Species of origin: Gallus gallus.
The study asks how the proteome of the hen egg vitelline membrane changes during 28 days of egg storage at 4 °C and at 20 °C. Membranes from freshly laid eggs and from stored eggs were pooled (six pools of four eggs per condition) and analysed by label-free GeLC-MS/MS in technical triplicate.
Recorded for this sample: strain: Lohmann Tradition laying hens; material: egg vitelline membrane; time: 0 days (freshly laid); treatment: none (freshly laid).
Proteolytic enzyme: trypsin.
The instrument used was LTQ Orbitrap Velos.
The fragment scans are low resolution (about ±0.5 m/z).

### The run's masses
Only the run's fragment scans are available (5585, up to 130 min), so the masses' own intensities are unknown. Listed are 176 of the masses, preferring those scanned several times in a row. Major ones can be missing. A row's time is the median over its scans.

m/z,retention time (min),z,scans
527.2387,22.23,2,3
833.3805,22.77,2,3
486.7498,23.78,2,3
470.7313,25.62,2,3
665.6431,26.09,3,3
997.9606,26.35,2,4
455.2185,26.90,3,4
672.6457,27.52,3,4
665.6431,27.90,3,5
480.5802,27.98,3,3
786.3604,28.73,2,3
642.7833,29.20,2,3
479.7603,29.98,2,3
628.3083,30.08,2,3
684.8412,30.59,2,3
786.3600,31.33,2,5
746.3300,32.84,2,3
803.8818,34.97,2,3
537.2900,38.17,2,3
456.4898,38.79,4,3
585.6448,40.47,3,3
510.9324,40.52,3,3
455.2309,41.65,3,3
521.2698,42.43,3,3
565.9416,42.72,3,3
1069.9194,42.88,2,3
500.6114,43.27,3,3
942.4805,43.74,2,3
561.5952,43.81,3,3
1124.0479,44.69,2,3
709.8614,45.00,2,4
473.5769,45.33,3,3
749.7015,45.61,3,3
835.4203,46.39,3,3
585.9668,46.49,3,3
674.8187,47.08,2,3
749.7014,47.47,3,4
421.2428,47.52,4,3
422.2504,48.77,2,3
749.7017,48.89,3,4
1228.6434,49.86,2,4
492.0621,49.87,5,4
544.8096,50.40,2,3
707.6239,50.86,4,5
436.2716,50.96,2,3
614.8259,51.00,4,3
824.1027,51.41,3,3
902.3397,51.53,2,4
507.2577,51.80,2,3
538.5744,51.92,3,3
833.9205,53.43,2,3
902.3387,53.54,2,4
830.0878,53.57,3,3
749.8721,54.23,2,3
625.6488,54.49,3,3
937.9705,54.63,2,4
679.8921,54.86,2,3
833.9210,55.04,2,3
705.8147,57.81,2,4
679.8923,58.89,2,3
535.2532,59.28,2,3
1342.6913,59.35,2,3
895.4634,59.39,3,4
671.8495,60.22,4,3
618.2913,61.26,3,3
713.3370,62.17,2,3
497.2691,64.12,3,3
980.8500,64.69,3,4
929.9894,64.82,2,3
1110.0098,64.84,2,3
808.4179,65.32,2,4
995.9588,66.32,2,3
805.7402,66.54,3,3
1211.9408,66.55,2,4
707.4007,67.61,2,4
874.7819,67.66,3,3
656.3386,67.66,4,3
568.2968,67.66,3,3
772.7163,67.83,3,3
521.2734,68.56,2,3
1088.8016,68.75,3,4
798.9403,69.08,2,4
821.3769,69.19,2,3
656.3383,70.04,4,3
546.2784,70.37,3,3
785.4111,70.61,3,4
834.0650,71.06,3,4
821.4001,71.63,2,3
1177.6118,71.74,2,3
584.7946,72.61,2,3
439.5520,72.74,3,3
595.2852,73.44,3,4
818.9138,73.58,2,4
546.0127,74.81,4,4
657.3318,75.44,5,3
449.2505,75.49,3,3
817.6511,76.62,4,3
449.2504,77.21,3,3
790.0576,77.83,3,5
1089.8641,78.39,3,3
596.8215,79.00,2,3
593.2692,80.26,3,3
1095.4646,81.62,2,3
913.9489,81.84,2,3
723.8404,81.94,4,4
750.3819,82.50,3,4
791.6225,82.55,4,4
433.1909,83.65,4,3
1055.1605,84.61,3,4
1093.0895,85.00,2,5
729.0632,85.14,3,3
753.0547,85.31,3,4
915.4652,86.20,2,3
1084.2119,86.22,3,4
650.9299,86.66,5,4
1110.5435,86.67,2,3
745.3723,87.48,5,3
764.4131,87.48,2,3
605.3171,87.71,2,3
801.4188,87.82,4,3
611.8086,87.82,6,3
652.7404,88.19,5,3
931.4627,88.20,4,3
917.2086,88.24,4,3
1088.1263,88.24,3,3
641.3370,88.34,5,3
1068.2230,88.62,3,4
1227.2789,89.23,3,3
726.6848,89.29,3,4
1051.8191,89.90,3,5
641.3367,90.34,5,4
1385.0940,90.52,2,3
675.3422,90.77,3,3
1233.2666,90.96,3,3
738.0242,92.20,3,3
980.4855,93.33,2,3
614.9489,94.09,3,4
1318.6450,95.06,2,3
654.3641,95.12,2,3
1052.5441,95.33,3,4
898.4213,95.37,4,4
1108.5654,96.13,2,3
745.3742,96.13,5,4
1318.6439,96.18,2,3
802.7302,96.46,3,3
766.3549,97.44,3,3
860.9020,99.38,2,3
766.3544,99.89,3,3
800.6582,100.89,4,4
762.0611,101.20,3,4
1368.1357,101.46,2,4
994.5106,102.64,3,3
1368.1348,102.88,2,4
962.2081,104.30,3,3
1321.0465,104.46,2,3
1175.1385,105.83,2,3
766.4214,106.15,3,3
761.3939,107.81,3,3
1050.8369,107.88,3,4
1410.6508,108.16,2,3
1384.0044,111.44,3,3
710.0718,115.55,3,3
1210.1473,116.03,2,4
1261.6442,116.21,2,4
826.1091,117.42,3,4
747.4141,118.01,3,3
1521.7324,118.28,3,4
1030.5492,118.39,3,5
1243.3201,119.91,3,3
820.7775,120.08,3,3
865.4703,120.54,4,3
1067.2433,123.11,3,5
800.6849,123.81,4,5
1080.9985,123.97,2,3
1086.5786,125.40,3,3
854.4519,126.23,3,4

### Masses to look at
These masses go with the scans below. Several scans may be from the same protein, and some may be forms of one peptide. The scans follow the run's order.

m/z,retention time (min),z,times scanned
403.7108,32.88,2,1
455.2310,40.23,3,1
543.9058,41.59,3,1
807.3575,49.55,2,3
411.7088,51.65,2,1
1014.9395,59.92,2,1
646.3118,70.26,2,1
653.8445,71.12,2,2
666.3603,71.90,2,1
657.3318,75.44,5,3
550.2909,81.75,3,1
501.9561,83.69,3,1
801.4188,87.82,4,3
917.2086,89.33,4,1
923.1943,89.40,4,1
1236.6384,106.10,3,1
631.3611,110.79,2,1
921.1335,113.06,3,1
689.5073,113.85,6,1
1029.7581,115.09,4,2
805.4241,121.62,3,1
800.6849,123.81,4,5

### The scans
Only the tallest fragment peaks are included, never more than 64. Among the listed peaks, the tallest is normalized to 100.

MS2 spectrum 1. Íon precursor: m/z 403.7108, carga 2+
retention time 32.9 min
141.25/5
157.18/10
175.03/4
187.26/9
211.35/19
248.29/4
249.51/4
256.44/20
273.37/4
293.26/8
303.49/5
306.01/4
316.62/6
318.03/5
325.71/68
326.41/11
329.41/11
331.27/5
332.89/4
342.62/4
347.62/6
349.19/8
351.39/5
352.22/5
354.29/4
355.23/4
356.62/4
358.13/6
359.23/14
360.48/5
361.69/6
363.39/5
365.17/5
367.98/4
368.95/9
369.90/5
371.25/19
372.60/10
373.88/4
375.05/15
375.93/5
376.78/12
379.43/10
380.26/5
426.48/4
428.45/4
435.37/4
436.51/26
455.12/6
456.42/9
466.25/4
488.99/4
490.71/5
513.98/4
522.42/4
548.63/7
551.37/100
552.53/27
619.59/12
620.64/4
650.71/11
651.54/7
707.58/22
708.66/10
Annotation: no assignments
Top hit: unassigned

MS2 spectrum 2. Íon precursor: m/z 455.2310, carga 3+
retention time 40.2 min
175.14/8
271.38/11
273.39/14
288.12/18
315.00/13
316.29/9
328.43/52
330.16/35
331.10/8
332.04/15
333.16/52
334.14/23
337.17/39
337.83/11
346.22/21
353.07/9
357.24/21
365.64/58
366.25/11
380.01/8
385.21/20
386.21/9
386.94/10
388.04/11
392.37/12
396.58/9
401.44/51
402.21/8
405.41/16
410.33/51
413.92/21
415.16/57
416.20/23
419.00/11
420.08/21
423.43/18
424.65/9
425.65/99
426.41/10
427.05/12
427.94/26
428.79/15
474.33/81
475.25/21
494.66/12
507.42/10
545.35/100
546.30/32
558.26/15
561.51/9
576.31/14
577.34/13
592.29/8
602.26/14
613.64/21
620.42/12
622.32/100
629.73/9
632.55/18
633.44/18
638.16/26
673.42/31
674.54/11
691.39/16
Annotation: no assignments
Top hit: none found

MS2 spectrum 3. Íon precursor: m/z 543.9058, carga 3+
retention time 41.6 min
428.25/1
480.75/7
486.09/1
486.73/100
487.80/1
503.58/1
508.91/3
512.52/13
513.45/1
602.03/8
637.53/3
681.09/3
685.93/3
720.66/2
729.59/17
Annotation: no assignments
Top hit: no reliable match

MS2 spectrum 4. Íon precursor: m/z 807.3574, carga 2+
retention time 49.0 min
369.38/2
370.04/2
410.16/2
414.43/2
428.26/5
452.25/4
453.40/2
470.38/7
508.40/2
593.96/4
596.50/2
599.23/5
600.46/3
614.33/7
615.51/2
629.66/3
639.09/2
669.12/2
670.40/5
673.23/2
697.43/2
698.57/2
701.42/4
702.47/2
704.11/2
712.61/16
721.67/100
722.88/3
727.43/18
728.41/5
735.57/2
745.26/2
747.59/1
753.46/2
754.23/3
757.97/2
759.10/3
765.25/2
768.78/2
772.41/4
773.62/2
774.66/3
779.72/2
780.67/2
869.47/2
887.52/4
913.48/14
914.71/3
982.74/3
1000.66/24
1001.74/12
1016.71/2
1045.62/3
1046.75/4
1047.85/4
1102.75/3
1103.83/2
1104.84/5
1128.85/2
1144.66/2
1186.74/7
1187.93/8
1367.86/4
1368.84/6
Annotation:
428.26 b_5
452.25 y_4-18
470.38 y_4
593.96 y_10^2
599.23 y_5
614.33 b_6
615.51 b_6+i
670.40 y_6
701.42 b_7
712.61 y_13-18^2
721.67 y_13^2
727.43 y_7
728.41 y_7+i
869.47 b_8-18
887.52 b_8
913.48 y_8
1000.66 y_9
1001.74 y_9+i
1144.66 b_11
1186.74 y_10
Top hit: GDPSAWSWGAEAHSR
Match probability: 99%
Lower-ranked matches: n/a
From: Zona pellucida sperm-binding protein 3 (ZP3, P79762)

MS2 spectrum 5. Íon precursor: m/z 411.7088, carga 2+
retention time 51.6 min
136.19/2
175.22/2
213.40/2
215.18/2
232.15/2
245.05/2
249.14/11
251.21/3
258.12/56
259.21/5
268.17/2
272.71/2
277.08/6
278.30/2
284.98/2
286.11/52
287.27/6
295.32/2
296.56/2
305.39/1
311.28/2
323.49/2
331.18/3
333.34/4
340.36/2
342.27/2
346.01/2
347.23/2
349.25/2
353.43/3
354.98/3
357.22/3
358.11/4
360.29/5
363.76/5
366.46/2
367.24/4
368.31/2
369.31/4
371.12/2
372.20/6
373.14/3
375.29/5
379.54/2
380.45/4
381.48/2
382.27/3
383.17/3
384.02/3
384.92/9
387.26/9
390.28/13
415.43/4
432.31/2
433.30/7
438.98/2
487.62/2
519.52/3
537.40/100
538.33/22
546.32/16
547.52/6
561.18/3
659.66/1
Annotation:
232.15 y_2
258.12 a_2
268.17 b_2-18
286.11 b_2
333.34 y_3
390.28 y_4
433.30 b_3
537.40 y_5
538.33 y_5+i
Top hit: [Carbamidomethyl]-DLFGTGR
Match probability: 40%
Lower-ranked matches: D[Carbamidomethyl]LFGTGR (30%); something else (30%)
The site of the modification is ambiguous.
From: Zona pellucida sperm-binding protein 3 (ZP3, P79762), if the peptide is right

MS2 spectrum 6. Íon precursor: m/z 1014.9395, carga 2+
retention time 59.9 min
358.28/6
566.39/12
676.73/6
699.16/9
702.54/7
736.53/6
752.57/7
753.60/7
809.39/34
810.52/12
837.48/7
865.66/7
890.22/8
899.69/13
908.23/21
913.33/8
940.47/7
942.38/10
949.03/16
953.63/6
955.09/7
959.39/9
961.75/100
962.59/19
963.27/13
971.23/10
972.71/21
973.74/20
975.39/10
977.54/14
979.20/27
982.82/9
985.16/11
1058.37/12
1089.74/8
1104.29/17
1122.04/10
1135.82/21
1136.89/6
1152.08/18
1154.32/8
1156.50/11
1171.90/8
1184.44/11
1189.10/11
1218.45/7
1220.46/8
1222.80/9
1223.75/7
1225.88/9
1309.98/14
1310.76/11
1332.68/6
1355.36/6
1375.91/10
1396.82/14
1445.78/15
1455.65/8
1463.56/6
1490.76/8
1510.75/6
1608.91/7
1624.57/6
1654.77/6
Annotation:
566.39 y_4
699.16 y_11^2
702.54 b_8-18
752.57 y_5
809.39 y_6
810.52 y_6+i
908.23 y_16^2
972.71 y_7
1135.82 y_8
1136.89 y_8+i
1220.46 b_12
1222.80 y_9
1223.75 y_9+i
1309.98 y_10
1396.82 y_11
1445.78 b_14-18
1463.56 b_14
1510.75 y_13
1608.91 b_15-18
1654.77 y_15
Top hit: ITC[Carbamidomethyl]SGGGSSSYYGWYQQK
Match probability: 99%
Lower-ranked matches: n/a
From: Ig-like domain-containing protein (A0A8V0ZXT4)

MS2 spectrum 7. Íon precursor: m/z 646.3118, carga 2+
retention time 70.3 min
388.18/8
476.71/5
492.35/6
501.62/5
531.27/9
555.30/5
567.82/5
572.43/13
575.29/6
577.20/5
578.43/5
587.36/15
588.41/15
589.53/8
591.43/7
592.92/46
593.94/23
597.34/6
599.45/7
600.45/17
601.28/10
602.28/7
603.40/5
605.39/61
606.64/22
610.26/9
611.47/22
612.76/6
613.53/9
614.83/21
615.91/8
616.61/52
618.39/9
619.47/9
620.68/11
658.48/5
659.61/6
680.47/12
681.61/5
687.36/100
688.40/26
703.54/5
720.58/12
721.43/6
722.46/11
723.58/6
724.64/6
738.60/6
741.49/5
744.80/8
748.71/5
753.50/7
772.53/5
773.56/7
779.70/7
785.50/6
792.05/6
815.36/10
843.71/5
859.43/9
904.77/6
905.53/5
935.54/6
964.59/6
Annotation:
388.18 y_4
555.30 y_6-17
572.43 y_6
587.36 b_5-18
605.39 b_5
687.36 y_7
688.40 y_7+i
703.54 b_6-17
720.58 b_6
721.43 b_6+i
964.59 y_9
Top hit: TLINYDPSPASN
Match probability: 35%
Lower-ranked matches: something else (65%)
From: Zona pellucida sperm-binding protein 3 (ZP3, P79762), if the peptide is right

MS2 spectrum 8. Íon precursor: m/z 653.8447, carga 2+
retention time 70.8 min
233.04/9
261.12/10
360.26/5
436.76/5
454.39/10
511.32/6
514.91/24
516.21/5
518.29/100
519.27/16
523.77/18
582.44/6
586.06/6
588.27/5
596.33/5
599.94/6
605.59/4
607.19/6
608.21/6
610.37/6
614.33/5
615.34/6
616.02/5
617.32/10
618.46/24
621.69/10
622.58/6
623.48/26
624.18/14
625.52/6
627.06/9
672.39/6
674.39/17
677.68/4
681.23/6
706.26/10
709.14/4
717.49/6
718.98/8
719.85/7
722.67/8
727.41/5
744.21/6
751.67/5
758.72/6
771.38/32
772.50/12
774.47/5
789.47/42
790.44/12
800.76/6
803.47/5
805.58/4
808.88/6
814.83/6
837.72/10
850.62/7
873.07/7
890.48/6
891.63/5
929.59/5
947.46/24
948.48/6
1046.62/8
Annotation:
233.04 a_2
261.12 b_2
360.26 b_3
514.91 y_10-18^2
518.29 y_4 or b_5
523.77 y_10^2
615.34 b_6-18
617.32 y_5
672.39 b_7-18
674.39 y_6
771.38 b_8-18
772.50 b_8-18+i
789.47 y_7 or b_8
890.48 y_8
947.46 y_9
948.48 y_9+i
1046.62 y_10
Top hit: FLVGTDGVPVM[Oxidation]R
Match probability: 99%
Lower-ranked matches: n/a
From: Glutathione peroxidase (GPX3, A0A8V0YPR6)

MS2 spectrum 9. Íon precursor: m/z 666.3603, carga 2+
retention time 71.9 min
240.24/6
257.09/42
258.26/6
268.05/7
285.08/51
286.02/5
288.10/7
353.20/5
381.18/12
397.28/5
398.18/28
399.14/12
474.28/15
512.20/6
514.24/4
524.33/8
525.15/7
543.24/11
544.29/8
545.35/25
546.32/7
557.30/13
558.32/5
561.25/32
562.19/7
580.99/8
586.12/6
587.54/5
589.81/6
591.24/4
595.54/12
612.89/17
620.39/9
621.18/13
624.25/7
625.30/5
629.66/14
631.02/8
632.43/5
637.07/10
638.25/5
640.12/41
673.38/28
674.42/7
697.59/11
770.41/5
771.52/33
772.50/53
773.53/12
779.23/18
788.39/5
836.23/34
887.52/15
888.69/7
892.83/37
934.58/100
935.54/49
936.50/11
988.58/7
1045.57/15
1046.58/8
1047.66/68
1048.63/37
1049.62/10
Annotation:
257.09 a_2
268.05 b_2-17
285.08 b_2
381.18 b_3-17
397.28 y_3
398.18 b_3
524.33 y_8^2
543.24 b_4-18
557.30 y_4
558.32 y_4+i
561.25 b_4
562.19 b_4+i
580.99 y_9^2
771.52 y_6
934.58 y_7
1047.66 y_8
1048.63 y_8+i
Top hit: [Carbamidomethyl]-NLIYITC[Carbamidomethyl]HLK
Match probability: 45%
Lower-ranked matches: something else (55%)
From: Zona pellucida sperm-binding protein 3 (ZP3, P79762), if the peptide is right

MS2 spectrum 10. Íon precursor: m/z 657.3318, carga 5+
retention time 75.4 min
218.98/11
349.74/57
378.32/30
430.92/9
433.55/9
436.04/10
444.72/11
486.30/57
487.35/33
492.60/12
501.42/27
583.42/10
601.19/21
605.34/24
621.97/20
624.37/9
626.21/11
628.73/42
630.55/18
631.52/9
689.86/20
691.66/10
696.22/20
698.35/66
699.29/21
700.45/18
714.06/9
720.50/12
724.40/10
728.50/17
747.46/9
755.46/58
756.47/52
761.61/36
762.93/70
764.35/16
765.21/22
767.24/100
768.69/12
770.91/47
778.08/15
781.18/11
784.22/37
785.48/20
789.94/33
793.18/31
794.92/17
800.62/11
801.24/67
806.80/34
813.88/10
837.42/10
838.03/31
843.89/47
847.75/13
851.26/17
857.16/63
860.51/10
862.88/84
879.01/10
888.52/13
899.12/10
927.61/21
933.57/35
Annotation:
218.98 b_2
349.74 y_6^2
378.32 y_7^2
444.72 b_8^2
486.30 y_4
501.42 b_9^2
601.19 y_5
689.86 b_12^2
698.35 y_6
699.29 y_6+i
755.46 y_7
761.61 y_20^3
888.52 b_8
Top hit: FAGDNRNLIYITC[Carbamidomethyl]HLKVTPADQGPDPQNK
Match probability: 90%
Lower-ranked matches: n/a
From: Zona pellucida sperm-binding protein 3 (ZP3, P79762)

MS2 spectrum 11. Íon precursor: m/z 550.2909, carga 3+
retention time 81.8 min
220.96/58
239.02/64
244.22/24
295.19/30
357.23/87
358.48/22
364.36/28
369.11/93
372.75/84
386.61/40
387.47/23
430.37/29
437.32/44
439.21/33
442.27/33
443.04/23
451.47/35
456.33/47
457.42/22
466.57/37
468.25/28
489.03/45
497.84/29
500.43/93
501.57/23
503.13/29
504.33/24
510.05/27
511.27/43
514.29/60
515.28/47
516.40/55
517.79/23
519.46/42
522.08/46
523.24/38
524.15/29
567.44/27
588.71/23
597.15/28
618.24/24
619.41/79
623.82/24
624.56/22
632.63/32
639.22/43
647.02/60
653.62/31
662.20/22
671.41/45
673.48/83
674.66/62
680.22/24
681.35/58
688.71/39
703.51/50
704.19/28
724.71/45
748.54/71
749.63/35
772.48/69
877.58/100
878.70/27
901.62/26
Annotation:
244.22 y_2
357.23 y_3
430.37 y_7-18^2
439.21 y_7^2
451.47 b_8^2
456.33 y_4
489.03 y_8^2
619.41 y_5
647.02 b_11^2
673.48 b_6
703.51 b_12^2
748.54 y_6
749.63 y_6+i
772.48 b_7
877.58 y_7
878.70 y_7+i
901.62 b_8
Top hit: TSHSFLVEEYVLPK
Match probability: 99%
Lower-ranked matches: n/a
From: Ovostatin (P20740)

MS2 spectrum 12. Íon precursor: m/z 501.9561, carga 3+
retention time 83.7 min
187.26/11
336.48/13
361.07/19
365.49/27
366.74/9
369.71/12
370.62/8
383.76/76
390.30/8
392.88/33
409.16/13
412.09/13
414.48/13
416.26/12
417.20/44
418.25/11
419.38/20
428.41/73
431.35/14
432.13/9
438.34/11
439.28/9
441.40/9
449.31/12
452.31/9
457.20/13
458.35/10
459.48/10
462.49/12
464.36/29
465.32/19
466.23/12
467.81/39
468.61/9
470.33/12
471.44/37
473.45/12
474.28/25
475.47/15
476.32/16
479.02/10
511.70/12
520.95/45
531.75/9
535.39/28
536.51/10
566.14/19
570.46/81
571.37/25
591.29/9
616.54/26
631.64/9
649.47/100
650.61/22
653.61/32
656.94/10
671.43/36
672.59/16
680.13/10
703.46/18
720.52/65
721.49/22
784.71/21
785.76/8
Annotation:
336.48 b_6^2
361.07 y_7^2
392.88 b_7^2
417.20 y_8^2
428.41 b_8^2
464.36 y_4
467.81 y_9^2
471.44 b_4
520.95 b_10^2
535.39 y_5
536.51 y_5+i
570.46 b_5 or b_11^2
631.64 y_12^2
649.47 y_6
650.61 y_6+i
671.43 b_6
672.59 b_6+i
720.52 y_7
721.49 y_7+i
Top hit: NKDIVTIANAVFAK
Match probability: 99%
Lower-ranked matches: n/a
From: Serpin family E member 2 (SERPINE2, A0A8V1ACC3)

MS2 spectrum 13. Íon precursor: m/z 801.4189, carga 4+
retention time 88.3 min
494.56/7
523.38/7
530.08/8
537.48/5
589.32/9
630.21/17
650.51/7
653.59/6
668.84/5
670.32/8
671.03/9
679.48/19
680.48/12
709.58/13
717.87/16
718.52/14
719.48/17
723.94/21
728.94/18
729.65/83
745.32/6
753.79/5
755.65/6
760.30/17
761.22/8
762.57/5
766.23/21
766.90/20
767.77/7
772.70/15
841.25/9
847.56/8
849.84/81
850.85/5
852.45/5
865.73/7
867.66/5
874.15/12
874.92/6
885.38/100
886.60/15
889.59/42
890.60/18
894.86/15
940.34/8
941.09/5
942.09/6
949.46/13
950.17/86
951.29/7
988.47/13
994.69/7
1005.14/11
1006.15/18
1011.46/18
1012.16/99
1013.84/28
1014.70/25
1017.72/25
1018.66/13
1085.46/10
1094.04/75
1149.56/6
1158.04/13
Annotation:
523.38 b_6
530.08 y_9^2
537.48 y_5
589.32 b_12^2
630.21 y_11^2
650.51 y_6
653.59 b_13^2
679.48 y_12^2
717.87 b_14^2
719.48 b_8
728.94 y_13^2
729.65 y_19^3
849.84 y_15^2
874.15 b_17^2
885.38 y_16^2
889.59 b_10
890.60 b_10+i
949.46 y_17^2
1013.84 y_18^2
1017.72 b_11
1018.66 b_11+i
1094.04 y_19^2
Top hit: AVAGSHPVAVQC[Carbamidomethyl]QEAQLVVTVHRDLFGTGR
Match probability: 99%
Lower-ranked matches: n/a
From: Zona pellucida sperm-binding protein 3 (ZP3, P79762)

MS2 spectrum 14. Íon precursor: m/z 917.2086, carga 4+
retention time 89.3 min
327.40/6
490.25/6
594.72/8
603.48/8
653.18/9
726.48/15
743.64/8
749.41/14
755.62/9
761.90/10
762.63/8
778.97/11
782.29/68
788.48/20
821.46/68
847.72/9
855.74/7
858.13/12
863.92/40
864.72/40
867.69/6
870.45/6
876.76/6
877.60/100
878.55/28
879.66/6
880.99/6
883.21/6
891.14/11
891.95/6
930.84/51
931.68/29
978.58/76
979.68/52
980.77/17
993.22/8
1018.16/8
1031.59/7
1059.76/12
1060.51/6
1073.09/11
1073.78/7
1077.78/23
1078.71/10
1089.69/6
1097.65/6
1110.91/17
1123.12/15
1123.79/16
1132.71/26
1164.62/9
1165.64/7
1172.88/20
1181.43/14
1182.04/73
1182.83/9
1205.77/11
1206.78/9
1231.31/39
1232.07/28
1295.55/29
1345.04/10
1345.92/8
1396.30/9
Annotation:
603.48 y_10^2
726.48 b_14^2 or b_21^3
761.90 b_15^2
788.48 b_23^3
821.46 b_24^3
863.92 b_25^3
877.60 y_7
878.55 y_7+i
930.84 b_27^3
978.58 y_8
979.68 y_8+i
1077.78 y_9
1078.71 y_9+i
1123.12 b_22-18^2
1132.71 b_11
1172.88 b_23-18^2
1182.04 b_23^2
1205.77 y_10
1206.78 y_10+i
1231.31 b_24^2
1295.55 b_25^2
1345.04 b_26^2
Top hit: HSSLNAAHNTVTFAAGLHEC[Carbamidomethyl]GSVVQVTPDTLIYR
Match probability: 90%
Lower-ranked matches: n/a
From: Zona pellucida sperm-binding protein 3 (ZP3, P79762)

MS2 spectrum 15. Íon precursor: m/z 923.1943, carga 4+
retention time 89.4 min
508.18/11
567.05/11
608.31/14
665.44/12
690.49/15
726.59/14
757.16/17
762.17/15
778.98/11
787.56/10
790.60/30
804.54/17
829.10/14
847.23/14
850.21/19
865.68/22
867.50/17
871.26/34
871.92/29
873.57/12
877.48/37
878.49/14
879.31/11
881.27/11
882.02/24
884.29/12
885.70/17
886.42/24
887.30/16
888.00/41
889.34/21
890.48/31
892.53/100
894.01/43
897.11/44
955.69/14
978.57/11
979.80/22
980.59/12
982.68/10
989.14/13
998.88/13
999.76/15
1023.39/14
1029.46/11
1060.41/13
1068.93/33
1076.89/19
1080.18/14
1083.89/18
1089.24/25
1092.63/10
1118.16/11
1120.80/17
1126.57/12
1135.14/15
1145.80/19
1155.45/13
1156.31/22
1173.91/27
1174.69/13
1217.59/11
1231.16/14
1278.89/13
Annotation:
567.05 b_11^2
665.44 y_5
726.59 b_14^2
790.60 b_16^2
804.54 y_6
847.23 b_17^2
897.11 b_26^3
999.76 y_17^2
1231.16 b_24^2
Top hit: HSSLNAAHNTVTFAAGLHEC[Carbamidomethyl]GSVVQVTPDTLIYR + an aluminium ion in place of three protons (+23.958 Da) (site open)
Match probability: 90%
Lower-ranked matches: n/a
From: Zona pellucida sperm-binding protein 3 (ZP3, P79762)

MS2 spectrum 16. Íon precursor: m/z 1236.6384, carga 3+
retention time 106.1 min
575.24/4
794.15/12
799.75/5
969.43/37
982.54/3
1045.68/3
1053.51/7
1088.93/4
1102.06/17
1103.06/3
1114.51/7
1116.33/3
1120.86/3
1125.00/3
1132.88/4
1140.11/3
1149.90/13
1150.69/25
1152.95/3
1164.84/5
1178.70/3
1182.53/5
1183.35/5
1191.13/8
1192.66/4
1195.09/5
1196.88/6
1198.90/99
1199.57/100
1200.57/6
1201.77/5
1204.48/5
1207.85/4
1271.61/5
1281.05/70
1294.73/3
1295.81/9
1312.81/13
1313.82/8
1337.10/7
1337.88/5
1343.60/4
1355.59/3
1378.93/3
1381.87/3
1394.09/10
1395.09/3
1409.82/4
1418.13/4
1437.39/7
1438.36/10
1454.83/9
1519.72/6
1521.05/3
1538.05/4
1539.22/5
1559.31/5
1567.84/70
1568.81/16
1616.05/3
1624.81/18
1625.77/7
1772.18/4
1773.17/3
Annotation:
575.24 b_5
794.15 y_13^2
969.43 y_17^2
1102.06 y_20^2
1149.90 y_21^2 or b_10
1198.90 y_22^2
1312.81 b_11
1313.82 b_11+i
1394.09 y_25^2
1409.82 b_12
1437.39 y_26^2
1624.81 y_29^2
Top hit: SPYLNPYSNIYPPPPAPGPVPNYPTVTRPLIC[Carbamidomethyl]R
Match probability: 90%
Lower-ranked matches: n/a
From: Fibulin-5 (FBLN5, A0A8V0YRR6)

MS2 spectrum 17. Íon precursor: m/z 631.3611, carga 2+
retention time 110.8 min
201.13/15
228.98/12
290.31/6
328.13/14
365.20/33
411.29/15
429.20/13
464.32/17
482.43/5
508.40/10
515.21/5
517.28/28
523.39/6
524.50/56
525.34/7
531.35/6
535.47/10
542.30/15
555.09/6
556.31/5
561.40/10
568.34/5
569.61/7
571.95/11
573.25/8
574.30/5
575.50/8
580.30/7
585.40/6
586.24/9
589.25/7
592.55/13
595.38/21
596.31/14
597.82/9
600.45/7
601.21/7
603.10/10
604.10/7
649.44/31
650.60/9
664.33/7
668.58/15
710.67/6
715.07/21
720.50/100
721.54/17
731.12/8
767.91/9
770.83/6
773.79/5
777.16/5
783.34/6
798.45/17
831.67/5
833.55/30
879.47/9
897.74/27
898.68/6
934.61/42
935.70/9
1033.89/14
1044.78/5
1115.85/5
Against scan 12, this peptide measures about 242.14 Da lighter. Shared peaks include scan 12's y_4, y_5, y_6 and y_7. Moved by the same mass: that scan's b_4 to 228.98 (b_2 here), b_6 to 429.20 (b_4 here).
Annotation:
201.13 a_2 or y_2-17
228.98 b_2
328.13 b_3
365.20 y_3
411.29 b_4-18
429.20 b_4
464.32 y_4
517.28 y_5-18 or y_10^2
524.50 b_5-18
525.34 b_5-18+i
535.47 y_5
542.30 b_5
585.40 a_6
595.38 b_6-18
649.44 y_6
650.60 y_6+i
720.50 y_7
721.54 y_7+i
798.45 b_8
833.55 y_8
879.47 b_9-18
897.74 b_9
898.68 b_9+i
934.61 y_9
935.70 y_9+i
1044.78 b_10
Top hit: DIVTIANAVFAK
Match probability: 99%
Lower-ranked matches: n/a
From: Serpin family E member 2 (SERPINE2, A0A8V1ACC3)

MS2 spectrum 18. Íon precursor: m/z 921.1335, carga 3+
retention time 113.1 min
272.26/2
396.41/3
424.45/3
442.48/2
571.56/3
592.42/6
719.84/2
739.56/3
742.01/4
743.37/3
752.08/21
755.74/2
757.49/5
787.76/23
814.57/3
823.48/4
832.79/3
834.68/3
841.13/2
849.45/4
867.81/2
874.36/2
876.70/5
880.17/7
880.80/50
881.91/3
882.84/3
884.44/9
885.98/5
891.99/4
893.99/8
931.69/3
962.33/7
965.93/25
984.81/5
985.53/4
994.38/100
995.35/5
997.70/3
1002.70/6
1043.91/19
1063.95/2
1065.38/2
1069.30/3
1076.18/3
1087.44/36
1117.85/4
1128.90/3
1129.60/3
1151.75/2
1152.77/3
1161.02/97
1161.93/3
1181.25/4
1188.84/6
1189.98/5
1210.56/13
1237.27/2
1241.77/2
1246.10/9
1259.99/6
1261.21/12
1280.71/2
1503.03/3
Annotation:
272.26 y_2
424.45 b_5-18
442.48 b_5
571.56 b_6-18
752.08 y_13^2
757.49 b_8-18
787.76 y_14^2
814.57 b_9-18
832.79 b_9
880.80 y_15^2
931.69 b_10
965.93 y_17^2
994.38 y_18^2
1002.70 b_11
1043.91 y_19^2
1087.44 y_20^2
1161.02 y_21^2
1181.25 b_23^2
1188.84 b_12
1189.98 b_12+i
1210.56 y_22^2
1241.77 b_13-18
1246.10 b_24^2
1259.99 b_13
1503.03 y_13
Top hit: AGITVFSVGVAWAPLDDLKDM[Oxidation]ASEPR
Match probability: 90%
Lower-ranked matches: n/a
From: Cochlin (COCH, O42163)

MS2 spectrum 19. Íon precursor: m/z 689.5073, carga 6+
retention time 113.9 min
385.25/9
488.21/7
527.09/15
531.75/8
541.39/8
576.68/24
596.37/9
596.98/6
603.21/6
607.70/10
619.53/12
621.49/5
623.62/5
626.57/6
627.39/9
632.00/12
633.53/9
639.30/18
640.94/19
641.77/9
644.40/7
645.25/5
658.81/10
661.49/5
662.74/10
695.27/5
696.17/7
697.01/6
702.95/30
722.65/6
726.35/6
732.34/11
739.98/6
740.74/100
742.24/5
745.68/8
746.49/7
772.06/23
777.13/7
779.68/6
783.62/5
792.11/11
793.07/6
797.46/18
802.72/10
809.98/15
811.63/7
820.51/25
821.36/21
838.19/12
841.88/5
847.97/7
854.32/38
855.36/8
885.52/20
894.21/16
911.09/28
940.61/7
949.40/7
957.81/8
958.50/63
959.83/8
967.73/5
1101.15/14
Annotation:
385.25 y_3
619.53 b_10^2
621.49 y_5
640.94 y_11^2
792.11 b_13^2
820.51 b_14^2
854.32 y_15^2
894.21 b_15^2
Top hit: LM[Oxidation]SDDWSTERPFTGFQLGDILNIQAEVSTENHVPLR
Match probability: 90%
Lower-ranked matches: n/a
From: Zona pellucida sperm-binding protein 3 (ZP3, P79762)

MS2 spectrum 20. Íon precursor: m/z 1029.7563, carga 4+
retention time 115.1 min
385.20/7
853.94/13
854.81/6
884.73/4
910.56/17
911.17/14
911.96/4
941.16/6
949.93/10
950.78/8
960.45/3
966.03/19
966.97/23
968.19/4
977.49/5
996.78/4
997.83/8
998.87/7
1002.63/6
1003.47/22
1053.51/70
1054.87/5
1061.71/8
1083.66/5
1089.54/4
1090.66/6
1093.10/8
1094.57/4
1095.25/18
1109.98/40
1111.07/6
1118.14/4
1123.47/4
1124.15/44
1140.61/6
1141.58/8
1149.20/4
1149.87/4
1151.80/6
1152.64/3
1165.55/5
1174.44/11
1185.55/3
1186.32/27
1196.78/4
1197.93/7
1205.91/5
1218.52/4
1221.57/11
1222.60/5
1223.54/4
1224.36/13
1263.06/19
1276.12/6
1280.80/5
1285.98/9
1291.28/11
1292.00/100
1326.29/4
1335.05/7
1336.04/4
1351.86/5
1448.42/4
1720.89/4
Annotation:
385.20 y_3
853.94 y_15^2
910.56 y_16^2
949.93 b_16^2
966.03 y_26^3
966.97 y_17^2
1053.51 y_19^2
1083.66 b_19-18^2
1109.98 y_20^2
1149.20 b_20^2
1151.80 y_10
1152.64 y_10+i
1221.57 b_10
1222.60 b_10+i
1224.36 y_32^3
1263.06 b_22^2
1280.80 y_11
1291.28 y_34^3
1326.29 y_24^2
1351.86 y_12
Top hit: LMSDDWSTERPFTGFQLGDILNIQAEVSTENHVPLR
Match probability: 99%
Lower-ranked matches: n/a
From: Zona pellucida sperm-binding protein 3 (ZP3, P79762)

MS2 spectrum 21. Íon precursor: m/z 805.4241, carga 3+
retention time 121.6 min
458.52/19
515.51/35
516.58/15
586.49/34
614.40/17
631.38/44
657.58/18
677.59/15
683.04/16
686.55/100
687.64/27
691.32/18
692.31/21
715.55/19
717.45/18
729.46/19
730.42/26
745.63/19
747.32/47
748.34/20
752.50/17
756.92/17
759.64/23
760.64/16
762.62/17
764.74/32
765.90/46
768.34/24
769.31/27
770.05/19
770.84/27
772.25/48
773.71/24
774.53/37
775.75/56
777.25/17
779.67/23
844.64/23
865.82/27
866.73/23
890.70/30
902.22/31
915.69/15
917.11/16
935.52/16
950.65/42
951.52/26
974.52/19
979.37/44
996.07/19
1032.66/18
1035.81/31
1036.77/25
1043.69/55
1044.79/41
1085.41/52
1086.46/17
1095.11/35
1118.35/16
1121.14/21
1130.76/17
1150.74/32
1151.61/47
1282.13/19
Annotation:
458.52 y_4
515.51 y_5
516.58 y_5+i
586.49 y_6
614.40 b_11^2
657.58 a_6
686.55 y_13^2
715.55 y_7
729.46 b_13^2
777.25 b_14-18^2
779.67 y_14^2
844.64 y_8
865.82 y_16^2
950.65 b_17^2
979.37 b_18^2
1035.81 b_19^2
1043.69 b_9
1044.79 b_9+i
1085.41 b_20^2
Top hit: IIVVFLDGWPSDDLEEAGIVAR
Match probability: 90%
Lower-ranked matches: n/a
From: Cochlin (COCH, O42163)

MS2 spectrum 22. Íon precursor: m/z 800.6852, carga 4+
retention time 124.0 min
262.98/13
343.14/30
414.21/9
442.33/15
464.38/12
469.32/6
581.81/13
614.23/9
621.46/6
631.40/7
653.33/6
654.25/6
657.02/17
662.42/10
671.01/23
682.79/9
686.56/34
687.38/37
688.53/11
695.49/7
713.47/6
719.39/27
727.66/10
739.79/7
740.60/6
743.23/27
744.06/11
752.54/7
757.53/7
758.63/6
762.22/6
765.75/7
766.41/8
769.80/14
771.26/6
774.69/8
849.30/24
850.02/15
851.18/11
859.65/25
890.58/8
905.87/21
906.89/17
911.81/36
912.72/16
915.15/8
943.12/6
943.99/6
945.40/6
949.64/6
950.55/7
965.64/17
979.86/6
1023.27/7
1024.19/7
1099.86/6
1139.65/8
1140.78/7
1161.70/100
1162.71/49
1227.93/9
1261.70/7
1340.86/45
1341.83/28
Annotation: no assignments
Top hit: none found

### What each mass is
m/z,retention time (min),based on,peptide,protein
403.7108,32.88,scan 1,no label,-
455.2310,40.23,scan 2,no label,-
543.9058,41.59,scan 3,no label,-
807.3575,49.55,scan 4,GDPSAWSWGAEAHSR,ZP3
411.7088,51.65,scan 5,[Carbamidomethyl]-DLFGTGR (only a guess),"ZP3, if the peptide is right"
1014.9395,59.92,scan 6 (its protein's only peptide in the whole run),ITC[Carbamidomethyl]SGGGSSSYYGWYQQK,Ig-like domain-containing protein (A0A8V0ZXT4) (rests on one peptide)
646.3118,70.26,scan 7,TLINYDPSPASN (only a guess),"ZP3, if the peptide is right"
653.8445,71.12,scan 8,FLVGTDGVPVM[Oxidation]R,GPX3
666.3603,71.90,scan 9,[Carbamidomethyl]-NLIYITC[Carbamidomethyl]HLK (only a guess),"ZP3, if the peptide is right"
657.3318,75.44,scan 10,FAGDNRNLIYITC[Carbamidomethyl]HLKVTPADQGPDPQNK,ZP3
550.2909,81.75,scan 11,TSHSFLVEEYVLPK,Ovostatin (P20740)
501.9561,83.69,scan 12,NKDIVTIANAVFAK,SERPINE2
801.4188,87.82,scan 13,AVAGSHPVAVQC[Carbamidomethyl]QEAQLVVTVHRDLFGTGR,ZP3
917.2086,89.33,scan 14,HSSLNAAHNTVTFAAGLHEC[Carbamidomethyl]GSVVQVTPDTLIYR,ZP3
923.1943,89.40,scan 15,"HSSLNAAHNTVTFAAGLHEC[Carbamidomethyl]GSVVQVTPDTLIYR and an aluminium ion in place of three protons (+23.958 Da), position not fixed by the fragments",ZP3
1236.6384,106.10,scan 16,SPYLNPYSNIYPPPPAPGPVPNYPTVTRPLIC[Carbamidomethyl]R,FBLN5
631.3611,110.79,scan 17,DIVTIANAVFAK,SERPINE2
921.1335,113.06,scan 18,AGITVFSVGVAWAPLDDLKDM[Oxidation]ASEPR,COCH
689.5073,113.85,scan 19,LM[Oxidation]SDDWSTERPFTGFQLGDILNIQAEVSTENHVPLR,ZP3
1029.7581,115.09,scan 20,LMSDDWSTERPFTGFQLGDILNIQAEVSTENHVPLR,ZP3
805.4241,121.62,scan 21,IIVVFLDGWPSDDLEEAGIVAR,COCH
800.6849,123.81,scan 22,no label,-

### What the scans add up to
- Scans 4, 10, 13, 14, 15, 19 and 20: 5 peptides of Zona pellucida sperm-binding protein 3 (ZP3, P79762). These scans cover residues 32-76, 92-125, 188-223 and 283-311 of its 437 residues. Scans 5, 7 and 9 may belong here too.
- Scans 12 and 17: 2 peptides of Serpin family E member 2 (SERPINE2, A0A8V1ACC3). These scans cover residues 166-179 of its 458 residues.
- Scans 18 and 21: 2 peptides of Cochlin (COCH, O42163). These scans cover residues 266-287 and 489-514 of its 547 residues.